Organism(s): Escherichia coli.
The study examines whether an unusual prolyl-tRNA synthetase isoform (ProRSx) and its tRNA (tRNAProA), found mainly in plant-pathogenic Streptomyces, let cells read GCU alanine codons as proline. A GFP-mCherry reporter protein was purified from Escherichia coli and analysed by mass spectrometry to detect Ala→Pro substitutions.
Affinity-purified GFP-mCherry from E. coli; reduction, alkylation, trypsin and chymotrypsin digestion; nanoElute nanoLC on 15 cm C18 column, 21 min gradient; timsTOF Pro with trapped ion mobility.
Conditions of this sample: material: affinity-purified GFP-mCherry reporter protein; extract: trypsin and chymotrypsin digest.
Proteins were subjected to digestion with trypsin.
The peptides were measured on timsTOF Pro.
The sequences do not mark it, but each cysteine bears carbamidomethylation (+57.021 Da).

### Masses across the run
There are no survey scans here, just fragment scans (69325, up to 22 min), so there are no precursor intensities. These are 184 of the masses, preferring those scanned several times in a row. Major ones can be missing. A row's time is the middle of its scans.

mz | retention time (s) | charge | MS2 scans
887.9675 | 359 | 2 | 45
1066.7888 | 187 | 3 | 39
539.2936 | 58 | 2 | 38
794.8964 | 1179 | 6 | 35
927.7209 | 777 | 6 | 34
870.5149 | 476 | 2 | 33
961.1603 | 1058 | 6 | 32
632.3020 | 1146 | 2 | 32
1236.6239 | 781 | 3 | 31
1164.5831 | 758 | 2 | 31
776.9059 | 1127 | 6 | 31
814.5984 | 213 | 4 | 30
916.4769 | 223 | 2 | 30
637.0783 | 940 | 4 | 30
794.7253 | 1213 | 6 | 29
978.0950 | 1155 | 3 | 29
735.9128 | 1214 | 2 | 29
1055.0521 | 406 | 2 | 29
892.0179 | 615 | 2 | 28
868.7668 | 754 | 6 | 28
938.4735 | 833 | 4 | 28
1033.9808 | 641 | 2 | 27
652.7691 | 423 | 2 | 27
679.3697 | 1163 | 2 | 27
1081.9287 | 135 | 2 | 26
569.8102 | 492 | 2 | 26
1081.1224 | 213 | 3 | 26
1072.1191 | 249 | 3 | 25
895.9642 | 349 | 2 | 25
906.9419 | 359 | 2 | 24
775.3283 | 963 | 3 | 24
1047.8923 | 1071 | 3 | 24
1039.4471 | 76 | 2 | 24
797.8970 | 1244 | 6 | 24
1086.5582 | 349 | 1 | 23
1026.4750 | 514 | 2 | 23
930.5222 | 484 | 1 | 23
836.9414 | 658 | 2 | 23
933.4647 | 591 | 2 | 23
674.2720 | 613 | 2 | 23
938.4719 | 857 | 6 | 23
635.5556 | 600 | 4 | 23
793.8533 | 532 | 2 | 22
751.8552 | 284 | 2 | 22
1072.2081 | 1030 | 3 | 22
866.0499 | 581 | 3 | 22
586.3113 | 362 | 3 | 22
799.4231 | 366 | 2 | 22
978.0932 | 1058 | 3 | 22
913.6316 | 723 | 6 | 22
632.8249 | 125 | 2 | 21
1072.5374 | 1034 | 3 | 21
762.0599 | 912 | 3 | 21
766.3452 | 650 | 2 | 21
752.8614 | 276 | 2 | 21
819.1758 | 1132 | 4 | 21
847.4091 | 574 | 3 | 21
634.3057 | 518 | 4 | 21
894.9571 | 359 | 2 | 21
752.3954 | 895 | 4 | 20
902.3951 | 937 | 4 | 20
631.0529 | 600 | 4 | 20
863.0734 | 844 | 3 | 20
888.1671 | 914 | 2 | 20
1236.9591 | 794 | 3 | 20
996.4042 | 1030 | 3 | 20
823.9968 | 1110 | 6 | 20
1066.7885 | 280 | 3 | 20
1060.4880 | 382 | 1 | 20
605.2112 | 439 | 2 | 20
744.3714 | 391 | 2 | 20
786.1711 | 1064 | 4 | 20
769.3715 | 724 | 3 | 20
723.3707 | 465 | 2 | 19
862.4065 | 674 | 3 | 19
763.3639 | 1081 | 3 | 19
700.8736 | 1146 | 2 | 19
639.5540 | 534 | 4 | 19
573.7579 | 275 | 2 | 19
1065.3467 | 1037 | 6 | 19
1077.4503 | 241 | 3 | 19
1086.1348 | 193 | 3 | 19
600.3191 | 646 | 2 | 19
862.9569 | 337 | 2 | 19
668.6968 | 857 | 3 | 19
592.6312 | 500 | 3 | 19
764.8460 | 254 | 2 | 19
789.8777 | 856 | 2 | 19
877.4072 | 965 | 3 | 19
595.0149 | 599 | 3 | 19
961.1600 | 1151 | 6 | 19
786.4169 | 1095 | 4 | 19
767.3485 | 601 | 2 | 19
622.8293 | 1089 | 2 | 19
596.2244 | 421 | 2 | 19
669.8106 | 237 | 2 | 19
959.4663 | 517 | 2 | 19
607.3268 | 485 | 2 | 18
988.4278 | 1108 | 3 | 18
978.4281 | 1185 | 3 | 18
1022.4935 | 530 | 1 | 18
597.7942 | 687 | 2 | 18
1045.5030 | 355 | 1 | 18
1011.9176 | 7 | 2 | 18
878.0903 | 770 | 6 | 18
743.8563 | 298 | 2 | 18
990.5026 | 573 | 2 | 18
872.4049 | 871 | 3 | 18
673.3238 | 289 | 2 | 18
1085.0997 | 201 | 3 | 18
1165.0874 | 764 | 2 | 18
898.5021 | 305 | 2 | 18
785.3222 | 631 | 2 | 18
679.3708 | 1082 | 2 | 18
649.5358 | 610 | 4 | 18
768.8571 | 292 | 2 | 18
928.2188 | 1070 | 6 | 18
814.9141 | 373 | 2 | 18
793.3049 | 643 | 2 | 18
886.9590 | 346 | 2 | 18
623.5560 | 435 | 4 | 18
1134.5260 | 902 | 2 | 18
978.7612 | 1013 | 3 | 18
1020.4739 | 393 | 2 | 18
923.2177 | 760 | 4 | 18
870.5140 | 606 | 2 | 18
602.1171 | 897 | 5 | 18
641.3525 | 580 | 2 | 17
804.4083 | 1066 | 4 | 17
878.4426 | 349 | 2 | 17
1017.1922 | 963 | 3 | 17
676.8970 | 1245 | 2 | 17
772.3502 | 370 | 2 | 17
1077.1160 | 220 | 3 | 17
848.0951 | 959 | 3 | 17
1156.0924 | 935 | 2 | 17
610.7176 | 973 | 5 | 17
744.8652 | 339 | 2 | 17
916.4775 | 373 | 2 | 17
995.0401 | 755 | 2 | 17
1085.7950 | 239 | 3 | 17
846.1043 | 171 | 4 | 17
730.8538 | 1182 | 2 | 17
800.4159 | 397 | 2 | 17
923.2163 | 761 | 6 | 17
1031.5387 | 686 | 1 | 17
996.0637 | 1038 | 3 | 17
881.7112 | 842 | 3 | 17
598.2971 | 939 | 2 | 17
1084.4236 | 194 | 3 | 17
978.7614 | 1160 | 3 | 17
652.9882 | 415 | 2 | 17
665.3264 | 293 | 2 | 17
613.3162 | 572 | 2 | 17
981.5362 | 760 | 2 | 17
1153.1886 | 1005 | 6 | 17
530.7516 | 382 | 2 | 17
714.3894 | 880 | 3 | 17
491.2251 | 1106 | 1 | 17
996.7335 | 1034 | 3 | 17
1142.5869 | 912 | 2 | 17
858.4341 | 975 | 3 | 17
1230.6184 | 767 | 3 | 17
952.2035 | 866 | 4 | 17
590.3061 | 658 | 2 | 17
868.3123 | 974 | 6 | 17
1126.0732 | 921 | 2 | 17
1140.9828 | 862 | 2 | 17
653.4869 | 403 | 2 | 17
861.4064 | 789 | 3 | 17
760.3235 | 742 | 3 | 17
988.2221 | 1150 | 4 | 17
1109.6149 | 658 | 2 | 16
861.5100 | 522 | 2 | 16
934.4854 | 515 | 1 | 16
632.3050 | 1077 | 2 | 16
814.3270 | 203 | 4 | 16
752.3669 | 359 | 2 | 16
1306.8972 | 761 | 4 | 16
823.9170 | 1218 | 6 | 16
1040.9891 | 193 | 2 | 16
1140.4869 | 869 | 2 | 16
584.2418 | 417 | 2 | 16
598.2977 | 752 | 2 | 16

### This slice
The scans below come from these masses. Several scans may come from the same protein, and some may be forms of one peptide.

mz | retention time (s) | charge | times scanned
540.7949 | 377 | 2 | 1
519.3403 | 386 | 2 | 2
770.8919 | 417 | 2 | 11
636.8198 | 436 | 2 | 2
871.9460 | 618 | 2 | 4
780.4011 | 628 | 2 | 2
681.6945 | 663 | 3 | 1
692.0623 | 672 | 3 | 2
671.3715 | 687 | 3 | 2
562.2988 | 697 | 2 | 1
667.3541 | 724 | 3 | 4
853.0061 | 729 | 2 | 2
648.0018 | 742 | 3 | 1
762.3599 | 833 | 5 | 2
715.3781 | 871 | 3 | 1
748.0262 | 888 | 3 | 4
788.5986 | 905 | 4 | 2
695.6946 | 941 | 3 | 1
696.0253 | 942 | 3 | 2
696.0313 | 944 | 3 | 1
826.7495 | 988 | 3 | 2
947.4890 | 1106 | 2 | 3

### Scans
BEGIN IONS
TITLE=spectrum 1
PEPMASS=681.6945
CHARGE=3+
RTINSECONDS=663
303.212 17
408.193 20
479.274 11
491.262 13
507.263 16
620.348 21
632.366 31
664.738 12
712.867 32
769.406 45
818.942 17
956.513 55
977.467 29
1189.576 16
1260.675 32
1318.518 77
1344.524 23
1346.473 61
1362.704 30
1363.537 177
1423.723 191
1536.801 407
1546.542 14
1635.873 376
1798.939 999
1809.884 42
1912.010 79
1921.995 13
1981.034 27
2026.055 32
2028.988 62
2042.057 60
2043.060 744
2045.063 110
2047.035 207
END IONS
Candidate: MLYVIYAQDKADSLEKR
Assignment confidence: 0.99
Ion assignments: 303.212 -> y2 | 408.193 -> b3 | 507.263 -> b4 | 620.348 -> b5 | 632.366 -> y5 | 956.513 -> y16 2+ | 1260.675 -> y11 | 1423.723 -> y12 | 1536.801 -> y13 | 1635.873 -> y14 | 1798.939 -> y15 | 1912.010 -> y16 | 2043.060 -> precursor

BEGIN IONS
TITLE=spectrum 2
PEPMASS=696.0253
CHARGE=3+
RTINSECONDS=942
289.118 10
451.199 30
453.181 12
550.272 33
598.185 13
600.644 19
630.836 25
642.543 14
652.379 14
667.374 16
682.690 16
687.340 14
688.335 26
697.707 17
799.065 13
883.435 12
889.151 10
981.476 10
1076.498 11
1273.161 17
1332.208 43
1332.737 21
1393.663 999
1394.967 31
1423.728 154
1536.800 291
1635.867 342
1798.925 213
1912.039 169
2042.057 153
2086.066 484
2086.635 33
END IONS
Candidate: (+43.01)-MLYVIYAQDKADSLEKR
Assignment confidence: 0.30
Competing matches: something unlisted, 0.70
Ion assignments: 451.199 -> b3 | 550.272 -> b4 | 630.836 -> y11 2+ | 883.435 -> b15-H2O 2+ | 1423.728 -> y12 | 1536.800 -> y13 | 1635.867 -> y14 | 1798.925 -> y15 | 1912.039 -> y16 | 2086.066 -> precursor

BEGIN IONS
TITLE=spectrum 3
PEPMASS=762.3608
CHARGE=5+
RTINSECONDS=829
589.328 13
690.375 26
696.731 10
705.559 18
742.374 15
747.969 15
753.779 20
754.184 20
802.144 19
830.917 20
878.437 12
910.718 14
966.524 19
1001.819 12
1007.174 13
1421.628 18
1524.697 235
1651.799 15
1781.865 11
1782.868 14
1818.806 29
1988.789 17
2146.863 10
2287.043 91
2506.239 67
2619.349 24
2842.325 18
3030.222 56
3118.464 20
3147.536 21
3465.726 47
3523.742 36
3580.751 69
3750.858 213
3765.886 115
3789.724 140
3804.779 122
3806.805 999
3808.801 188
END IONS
Candidate: no reliable match

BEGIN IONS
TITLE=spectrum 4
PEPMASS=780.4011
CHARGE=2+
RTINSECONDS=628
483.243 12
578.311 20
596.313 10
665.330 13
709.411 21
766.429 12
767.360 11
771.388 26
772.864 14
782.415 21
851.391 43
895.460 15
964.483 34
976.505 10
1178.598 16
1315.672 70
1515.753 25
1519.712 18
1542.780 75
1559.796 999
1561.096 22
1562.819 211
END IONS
Candidate: MIHTLLGEENFQK
Assignment confidence: 0.99
Ion assignments: 483.243 -> b4 | 578.311 -> b5-H2O | 596.313 -> b5 | 665.330 -> y5 | 709.411 -> b6 | 766.429 -> b7 | 771.388 -> precursor-H2O 2+ | 851.391 -> y7 | 895.460 -> b8 | 964.483 -> y8 | 1178.598 -> y10 | 1315.672 -> y11 | 1559.796 -> precursor

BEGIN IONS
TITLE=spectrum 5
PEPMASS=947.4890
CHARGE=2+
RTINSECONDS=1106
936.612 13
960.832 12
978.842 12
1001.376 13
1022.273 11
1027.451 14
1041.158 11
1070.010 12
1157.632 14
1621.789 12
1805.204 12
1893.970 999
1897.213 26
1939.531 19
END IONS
Candidate: DAGFQAFADKVLDAAVAGK
Assignment confidence: 0.60
Competing matches: something unlisted, 0.40
Ion assignments: 1157.632 -> y12 | 1893.970 -> precursor

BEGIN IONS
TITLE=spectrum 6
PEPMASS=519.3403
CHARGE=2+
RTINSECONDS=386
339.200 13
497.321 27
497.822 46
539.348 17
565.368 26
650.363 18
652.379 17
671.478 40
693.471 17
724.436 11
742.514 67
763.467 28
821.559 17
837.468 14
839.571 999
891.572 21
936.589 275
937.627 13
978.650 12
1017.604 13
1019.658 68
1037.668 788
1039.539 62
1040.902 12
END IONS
Candidate: TPPAAVLLKK
Assignment confidence: 0.99
Ion assignments: 339.200 -> int. PAAV | 565.368 -> int. PAAVLL | 671.478 -> y6 | 742.514 -> y7 | 763.467 -> b8 | 839.571 -> y8 | 1037.668 -> precursor

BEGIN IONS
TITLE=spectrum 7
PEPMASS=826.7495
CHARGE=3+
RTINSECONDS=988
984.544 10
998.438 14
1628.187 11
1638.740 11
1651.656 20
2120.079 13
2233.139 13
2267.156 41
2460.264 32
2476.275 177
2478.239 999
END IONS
Candidate: MNLDDKSLFLDAMEDVQPLKR
Assignment confidence: 0.60
Competing matches: something unlisted, 0.40
Ion assignments: 984.544 -> y8 | 2120.079 -> y18 | 2233.139 -> y19 | 2478.239 -> precursor

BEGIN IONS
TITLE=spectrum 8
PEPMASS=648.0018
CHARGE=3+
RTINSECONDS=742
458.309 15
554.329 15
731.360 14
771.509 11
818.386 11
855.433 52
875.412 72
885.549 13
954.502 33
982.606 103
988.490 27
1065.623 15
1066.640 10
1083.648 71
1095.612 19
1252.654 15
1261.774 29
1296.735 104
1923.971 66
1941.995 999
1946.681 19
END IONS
Candidate: (+43.01)-RVAALEGDVLGSYQHGAR
Assignment confidence: 0.35
Competing matches: something unlisted, 0.65
Ion assignments: 731.360 -> y6 | 818.386 -> y7 | 855.433 -> b8 | 875.412 -> y8 | 954.502 -> b9 | 988.490 -> y9 | 1941.995 -> precursor

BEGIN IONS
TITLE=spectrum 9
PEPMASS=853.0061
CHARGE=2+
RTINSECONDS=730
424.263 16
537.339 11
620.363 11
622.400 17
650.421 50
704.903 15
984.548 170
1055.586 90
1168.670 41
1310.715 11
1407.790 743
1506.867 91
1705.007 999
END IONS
Candidate: VVVPAAIAPEINDKIR
Assignment confidence: 0.90
Ion assignments: 537.339 -> b6 | 620.363 -> y11 2+ | 650.421 -> b7 | 984.548 -> y8 | 1055.586 -> y9 | 1168.670 -> y10 | 1407.790 -> y13 | 1506.867 -> y14 | 1705.007 -> precursor

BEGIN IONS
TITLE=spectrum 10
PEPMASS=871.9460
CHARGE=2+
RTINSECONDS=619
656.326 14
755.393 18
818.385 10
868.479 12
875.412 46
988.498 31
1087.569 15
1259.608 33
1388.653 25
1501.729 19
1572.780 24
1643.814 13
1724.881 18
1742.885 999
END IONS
Candidate: VAALEGDVLGSYQHGAR
Assignment confidence: 0.99
Ion assignments: 656.326 -> b7 | 755.393 -> b8 | 818.385 -> y7 | 868.479 -> b9 | 875.412 -> y8 | 988.498 -> y9 | 1087.569 -> y10 | 1259.608 -> y12 | 1388.653 -> y13 | 1501.729 -> y14 | 1572.780 -> y15 | 1643.814 -> y16 | 1742.885 -> precursor

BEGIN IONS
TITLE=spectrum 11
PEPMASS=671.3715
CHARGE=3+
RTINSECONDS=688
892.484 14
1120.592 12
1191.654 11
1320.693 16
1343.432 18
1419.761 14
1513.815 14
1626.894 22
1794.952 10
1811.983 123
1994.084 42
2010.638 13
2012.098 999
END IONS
Candidate: TVGQLLKEHNAEVTGFIR
Assignment confidence: 0.90
Ion assignments: 892.484 -> y8 | 1191.654 -> b11 | 1320.693 -> b12 | 1419.761 -> b13 | 1513.815 -> y13 | 1626.894 -> y14 | 1794.952 -> y16-NH3 | 1811.983 -> y16 | 2012.098 -> precursor

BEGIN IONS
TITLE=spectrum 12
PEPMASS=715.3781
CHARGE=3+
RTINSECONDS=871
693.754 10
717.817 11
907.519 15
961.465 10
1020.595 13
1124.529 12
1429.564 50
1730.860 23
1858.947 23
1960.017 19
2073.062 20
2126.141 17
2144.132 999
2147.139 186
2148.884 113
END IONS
Candidate: ALTKAEMSEYLFDKLGLSK
Assignment confidence: 0.90
Ion assignments: 907.519 -> y8 | 961.465 -> b9 | 1020.595 -> y9 | 1124.529 -> b10 | 1730.860 -> y15 | 1858.947 -> y16 | 1960.017 -> y17 | 2073.062 -> y18 | 2144.132 -> precursor

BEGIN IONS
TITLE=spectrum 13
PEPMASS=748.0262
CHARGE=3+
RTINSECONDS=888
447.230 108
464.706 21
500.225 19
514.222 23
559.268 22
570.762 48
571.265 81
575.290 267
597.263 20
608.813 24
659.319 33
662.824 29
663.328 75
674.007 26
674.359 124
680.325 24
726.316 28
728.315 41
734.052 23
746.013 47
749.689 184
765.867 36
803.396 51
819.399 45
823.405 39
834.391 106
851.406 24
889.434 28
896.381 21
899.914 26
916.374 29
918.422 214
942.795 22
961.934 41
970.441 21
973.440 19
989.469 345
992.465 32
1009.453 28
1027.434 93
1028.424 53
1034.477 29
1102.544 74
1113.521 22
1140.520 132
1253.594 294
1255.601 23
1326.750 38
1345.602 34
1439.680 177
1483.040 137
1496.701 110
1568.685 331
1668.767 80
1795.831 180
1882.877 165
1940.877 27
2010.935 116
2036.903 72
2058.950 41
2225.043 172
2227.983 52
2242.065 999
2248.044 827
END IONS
Candidate: ALCDEHGIMLIADEVQSGAGR
Assignment confidence: 0.99
Ion assignments: 447.230 -> y5 | 514.222 -> b9 2+ | 570.762 -> b10 2+ | 575.290 -> y6 | 662.824 -> b12 2+ | 674.359 -> y7 | 803.396 -> y8 | 834.391 -> b15 2+ | 896.381 -> b8 | 918.422 -> y9 | 961.934 -> b18-NH3 2+ | 970.441 -> b18 2+ | 989.469 -> y10 | 1027.434 -> b9 | 1034.477 -> b20 2+ | 1102.544 -> y11 | 1140.520 -> b10 | 1253.594 -> b11 | 1439.680 -> b13 | 1568.685 -> b14 | 1795.831 -> b16 | 1882.877 -> b17 | 2010.935 -> b19 | 2242.065 -> precursor

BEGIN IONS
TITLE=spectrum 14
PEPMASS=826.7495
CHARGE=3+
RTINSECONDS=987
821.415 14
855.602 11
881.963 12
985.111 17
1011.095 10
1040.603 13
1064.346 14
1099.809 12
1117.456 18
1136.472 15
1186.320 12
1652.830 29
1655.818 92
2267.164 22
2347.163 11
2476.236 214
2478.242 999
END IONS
Candidate: MNLDDKSLFLDAMEDVQPLKR
Assignment confidence: 0.60
Competing matches: something unlisted, 0.40
Ion assignments: 2347.163 -> y20 | 2478.242 -> precursor

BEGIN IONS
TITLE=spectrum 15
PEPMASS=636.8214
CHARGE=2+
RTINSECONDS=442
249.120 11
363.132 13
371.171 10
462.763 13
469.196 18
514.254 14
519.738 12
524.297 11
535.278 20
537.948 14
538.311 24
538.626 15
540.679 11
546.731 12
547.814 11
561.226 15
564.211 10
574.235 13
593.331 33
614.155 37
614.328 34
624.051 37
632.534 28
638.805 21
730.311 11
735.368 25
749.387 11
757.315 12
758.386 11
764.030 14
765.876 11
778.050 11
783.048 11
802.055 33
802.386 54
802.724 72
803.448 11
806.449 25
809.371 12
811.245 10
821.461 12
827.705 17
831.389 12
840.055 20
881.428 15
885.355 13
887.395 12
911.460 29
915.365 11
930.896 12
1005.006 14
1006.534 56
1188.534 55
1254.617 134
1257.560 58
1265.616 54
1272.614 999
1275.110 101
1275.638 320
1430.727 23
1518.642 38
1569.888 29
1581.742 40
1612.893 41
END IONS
Candidate: EHNAEVTGFIR
Assignment confidence: 0.90
Ion assignments: 564.211 -> b5-NH3 | 593.331 -> y5 | 803.448 -> y7-H2O | 821.461 -> y7 | 1006.534 -> y9

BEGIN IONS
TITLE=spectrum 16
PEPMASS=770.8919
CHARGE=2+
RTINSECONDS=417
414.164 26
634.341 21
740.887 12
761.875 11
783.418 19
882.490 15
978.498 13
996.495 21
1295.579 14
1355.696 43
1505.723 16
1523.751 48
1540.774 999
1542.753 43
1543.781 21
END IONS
Candidate: DASGTINVDIDHKR
Assignment confidence: 0.60
Competing matches: something unlisted, 0.40
Ion assignments: 414.164 -> b5-H2O | 634.341 -> y11 2+ | 761.875 -> precursor-H2O 2+ | 783.418 -> y6 | 882.490 -> y7 | 978.498 -> y8-H2O | 1540.774 -> precursor

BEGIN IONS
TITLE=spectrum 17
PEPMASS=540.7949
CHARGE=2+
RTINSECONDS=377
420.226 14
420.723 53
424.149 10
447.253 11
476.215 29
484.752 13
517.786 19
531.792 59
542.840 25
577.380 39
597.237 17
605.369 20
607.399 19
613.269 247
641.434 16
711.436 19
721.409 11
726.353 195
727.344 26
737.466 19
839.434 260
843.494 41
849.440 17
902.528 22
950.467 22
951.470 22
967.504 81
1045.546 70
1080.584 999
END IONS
Candidate: LQLLHDEGR
Assignment confidence: 0.99
Ion assignments: 420.226 -> y7 2+ | 476.215 -> y4 | 531.792 -> precursor-H2O 2+ | 577.380 -> a5 | 605.369 -> b5 | 613.269 -> y5 | 726.353 -> y6 | 839.434 -> y7 | 849.440 -> b7 | 950.467 -> y8-NH3 | 951.470 -> y8-NH3 13C | 967.504 -> y8 | 1080.584 -> precursor

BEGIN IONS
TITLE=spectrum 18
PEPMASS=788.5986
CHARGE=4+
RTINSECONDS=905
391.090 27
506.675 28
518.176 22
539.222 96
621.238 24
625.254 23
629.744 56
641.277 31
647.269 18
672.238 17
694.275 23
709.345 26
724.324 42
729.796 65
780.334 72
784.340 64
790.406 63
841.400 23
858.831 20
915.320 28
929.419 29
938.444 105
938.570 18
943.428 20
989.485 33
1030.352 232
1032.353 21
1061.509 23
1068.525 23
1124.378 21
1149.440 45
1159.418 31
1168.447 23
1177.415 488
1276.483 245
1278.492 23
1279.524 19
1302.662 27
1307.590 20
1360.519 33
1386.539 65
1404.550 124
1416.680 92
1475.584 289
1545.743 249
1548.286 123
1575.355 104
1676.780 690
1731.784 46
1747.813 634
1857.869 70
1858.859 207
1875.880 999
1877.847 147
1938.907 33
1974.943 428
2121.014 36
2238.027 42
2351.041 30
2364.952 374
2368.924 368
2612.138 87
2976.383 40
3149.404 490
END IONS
Candidate: HDGSAATCDDFVQAMEDASNVDLSHFRR
Assignment confidence: 0.90
Ion assignments: 391.090 -> int. CDD | 506.675 -> b10-H2O 2+ | 539.222 -> b6 | 629.744 -> b12-H2O 2+ | 694.275 -> b13-NH3 2+ | 784.340 -> precursor-NH3 4+ | 915.320 -> b9 | 938.444 -> y16 2+ | 1030.352 -> b10 | 1061.509 -> y18 2+ | 1159.418 -> b11-H2O | 1177.415 -> b11 | 1276.483 -> b12 | 1386.539 -> b13-H2O | 1404.550 -> b13 | 1416.680 -> y12 | 1475.584 -> b14 | 1545.743 -> y13 | 1676.780 -> y14 | 1747.813 -> y15 | 1857.869 -> y16-H2O | 1858.859 -> y16-NH3 | 1875.880 -> y16 | 1974.943 -> y17

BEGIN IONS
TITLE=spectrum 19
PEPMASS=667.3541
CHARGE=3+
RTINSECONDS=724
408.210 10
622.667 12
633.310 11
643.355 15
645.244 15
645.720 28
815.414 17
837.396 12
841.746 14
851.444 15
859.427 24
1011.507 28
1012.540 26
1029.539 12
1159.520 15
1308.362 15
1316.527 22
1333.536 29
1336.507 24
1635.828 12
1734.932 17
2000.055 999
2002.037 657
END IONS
Candidate: HQQGQPLSLPVHVADAFR
Assignment confidence: 0.60
Competing matches: something unlisted, 0.40
Ion assignments: 408.210 -> y7 2+ | 815.414 -> y7 | 1734.932 -> y16 | 2000.055 -> precursor

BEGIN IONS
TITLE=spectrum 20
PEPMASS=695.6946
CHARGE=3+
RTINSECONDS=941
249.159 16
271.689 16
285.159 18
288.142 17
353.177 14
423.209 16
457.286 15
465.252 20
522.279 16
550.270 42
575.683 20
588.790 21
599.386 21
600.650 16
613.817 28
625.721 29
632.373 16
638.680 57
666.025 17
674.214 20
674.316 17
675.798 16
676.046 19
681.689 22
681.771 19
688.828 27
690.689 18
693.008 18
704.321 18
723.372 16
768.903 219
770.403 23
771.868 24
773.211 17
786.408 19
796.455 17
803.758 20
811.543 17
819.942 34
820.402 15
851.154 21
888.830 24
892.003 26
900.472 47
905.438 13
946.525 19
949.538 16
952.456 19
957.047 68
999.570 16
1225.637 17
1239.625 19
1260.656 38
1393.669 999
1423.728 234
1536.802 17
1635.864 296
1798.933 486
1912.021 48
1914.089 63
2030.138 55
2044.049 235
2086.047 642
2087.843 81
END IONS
Relative to scan 1, the neutral mass is about 42.00 Da heavier. Recurring here: that scan's y5, y11, y12, y13, y14, y15 and y16.
Candidate: (+42.01)-MLYVIYAQDKADSLEKR
Assignment confidence: 0.99
Ion assignments: 465.252 -> y8-NH3 2+ | 522.279 -> y9-H2O 2+ | 632.373 -> y5 | 768.903 -> y13 2+ | 946.525 -> y8 | 1260.656 -> y11 | 1423.728 -> y12 | 1536.802 -> y13 | 1635.864 -> y14 | 1798.933 -> y15 | 1912.021 -> y16

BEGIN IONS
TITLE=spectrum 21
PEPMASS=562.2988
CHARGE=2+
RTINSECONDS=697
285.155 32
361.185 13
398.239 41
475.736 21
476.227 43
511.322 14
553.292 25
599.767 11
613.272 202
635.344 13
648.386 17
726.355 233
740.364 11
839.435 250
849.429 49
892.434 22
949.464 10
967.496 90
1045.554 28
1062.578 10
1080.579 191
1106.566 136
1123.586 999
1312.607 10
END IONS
Compared with scan 17, this peptide measures about 43.01 Da heavier. The peaks in common include that scan's y5, y6, y7 and y8. Shifted by that mass: scan 17's b5 to 648.386.
Candidate: (+43.01)-LQLLHDEGR
Assignment confidence: 0.90
Ion assignments: 285.155 -> b2 | 361.185 -> y3 | 398.239 -> b3 | 475.736 -> y8-NH3 2+ | 511.322 -> b4 | 553.292 -> precursor-H2O 2+ | 613.272 -> y5 | 648.386 -> b5 | 726.355 -> y6 | 839.435 -> y7 | 949.464 -> b8 | 967.496 -> y8 | 1123.586 -> precursor

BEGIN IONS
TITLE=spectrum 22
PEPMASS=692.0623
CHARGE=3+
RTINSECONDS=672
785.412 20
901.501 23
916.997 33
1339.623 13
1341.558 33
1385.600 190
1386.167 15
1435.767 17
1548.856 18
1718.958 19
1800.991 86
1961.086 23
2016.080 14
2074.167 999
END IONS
Candidate: LKDGLLAIAEKHPEIGDVR
Assignment confidence: 0.60
Competing matches: something unlisted, 0.40
Ion assignments: 785.412 -> y7 | 916.997 -> y17 2+ | 1800.991 -> b17 | 1961.086 -> y18 | 2074.167 -> precursor

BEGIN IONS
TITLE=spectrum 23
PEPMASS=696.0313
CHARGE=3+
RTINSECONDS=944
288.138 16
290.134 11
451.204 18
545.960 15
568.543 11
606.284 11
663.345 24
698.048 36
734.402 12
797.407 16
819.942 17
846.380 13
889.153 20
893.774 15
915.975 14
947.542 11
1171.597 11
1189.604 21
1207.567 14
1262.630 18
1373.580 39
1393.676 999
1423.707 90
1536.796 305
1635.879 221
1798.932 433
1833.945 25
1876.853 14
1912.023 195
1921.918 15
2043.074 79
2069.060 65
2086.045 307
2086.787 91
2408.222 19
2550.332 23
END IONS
Candidate: (+43.01)-MLYVIYAQDKADSLEKR
Assignment confidence: 0.35
Competing matches: something unlisted, 0.65
Ion assignments: 288.138 -> b2 | 451.204 -> b3 | 545.960 -> y14 3+ | 663.345 -> b5 | 1171.597 -> y10-H2O | 1189.604 -> y10 | 1423.707 -> y12 | 1536.796 -> y13 | 1635.879 -> y14 | 1798.932 -> y15 | 1912.023 -> y16

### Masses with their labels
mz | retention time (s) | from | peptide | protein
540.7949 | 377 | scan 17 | LQLLHDEGR | yciI
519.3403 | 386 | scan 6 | TPPAAVLLKK | rplK
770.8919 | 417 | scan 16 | DASGTINVDIDHKR (uncertain) | ygiW, if the peptide is right
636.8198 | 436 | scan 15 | EHNAEVTGFIR | tsf
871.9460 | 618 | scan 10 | VAALEGDVLGSYQHGAR | tsf
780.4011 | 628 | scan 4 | MIHTLLGEENFQK | pepN
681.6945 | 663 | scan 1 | MLYVIYAQDKADSLEKR | yciI
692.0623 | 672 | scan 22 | LKDGLLAIAEKHPEIGDVR (uncertain) | gabT, if the peptide is right
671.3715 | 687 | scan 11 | TVGQLLKEHNAEVTGFIR | tsf
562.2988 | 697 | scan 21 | (+43.01)-LQLLHDEGR | yciI
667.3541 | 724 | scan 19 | HQQGQPLSLPVHVADAFR (uncertain) | pepN, if the peptide is right
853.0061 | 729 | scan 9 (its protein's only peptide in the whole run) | VVVPAAIAPEINDKIR | ddlA (rests on one peptide)
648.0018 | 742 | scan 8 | (+43.01)-RVAALEGDVLGSYQHGAR (only a guess) | tsf, if the peptide is right
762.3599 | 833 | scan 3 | unknown | -
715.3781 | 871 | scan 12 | ALTKAEMSEYLFDKLGLSK | ihfA
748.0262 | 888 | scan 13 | ALCDEHGIMLIADEVQSGAGR | gabT
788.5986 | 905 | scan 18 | HDGSAATCDDFVQAMEDASNVDLSHFRR | pepN
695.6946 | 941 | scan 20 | (+42.01)-MLYVIYAQDKADSLEKR | yciI
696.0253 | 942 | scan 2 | (+43.01)-MLYVIYAQDKADSLEKR (only a guess) | yciI, if the peptide is right
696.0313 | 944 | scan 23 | (+43.01)-MLYVIYAQDKADSLEKR (only a guess) | yciI, if the peptide is right
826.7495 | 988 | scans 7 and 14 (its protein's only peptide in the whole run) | MNLDDKSLFLDAMEDVQPLKR (uncertain) | smrA, if the peptide is right (rests on one peptide)
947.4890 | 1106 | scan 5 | DAGFQAFADKVLDAAVAGK (uncertain) | tsf, if the peptide is right

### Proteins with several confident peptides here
- Scans 1, 17, 20 and 21: 2 peptides of Protein YciI (yciI, P0AB55). These scans cover residues 1-17 and 28-36 of its 98 residues. Scans 2 and 23 may belong here too.
- Scans 4 and 18: 2 peptides of Aminopeptidase N (pepN, P04825). These scans cover residues 390-402 and 411-438 of its 870 residues. Scan 19 may belong here too.
- Scans 10, 11 and 15: 3 peptides of Elongation factor Ts (tsf, P0A6P3). These scans cover residues 135-151 and 241-258 of its 283 residues. Scans 5 and 8 may belong here too.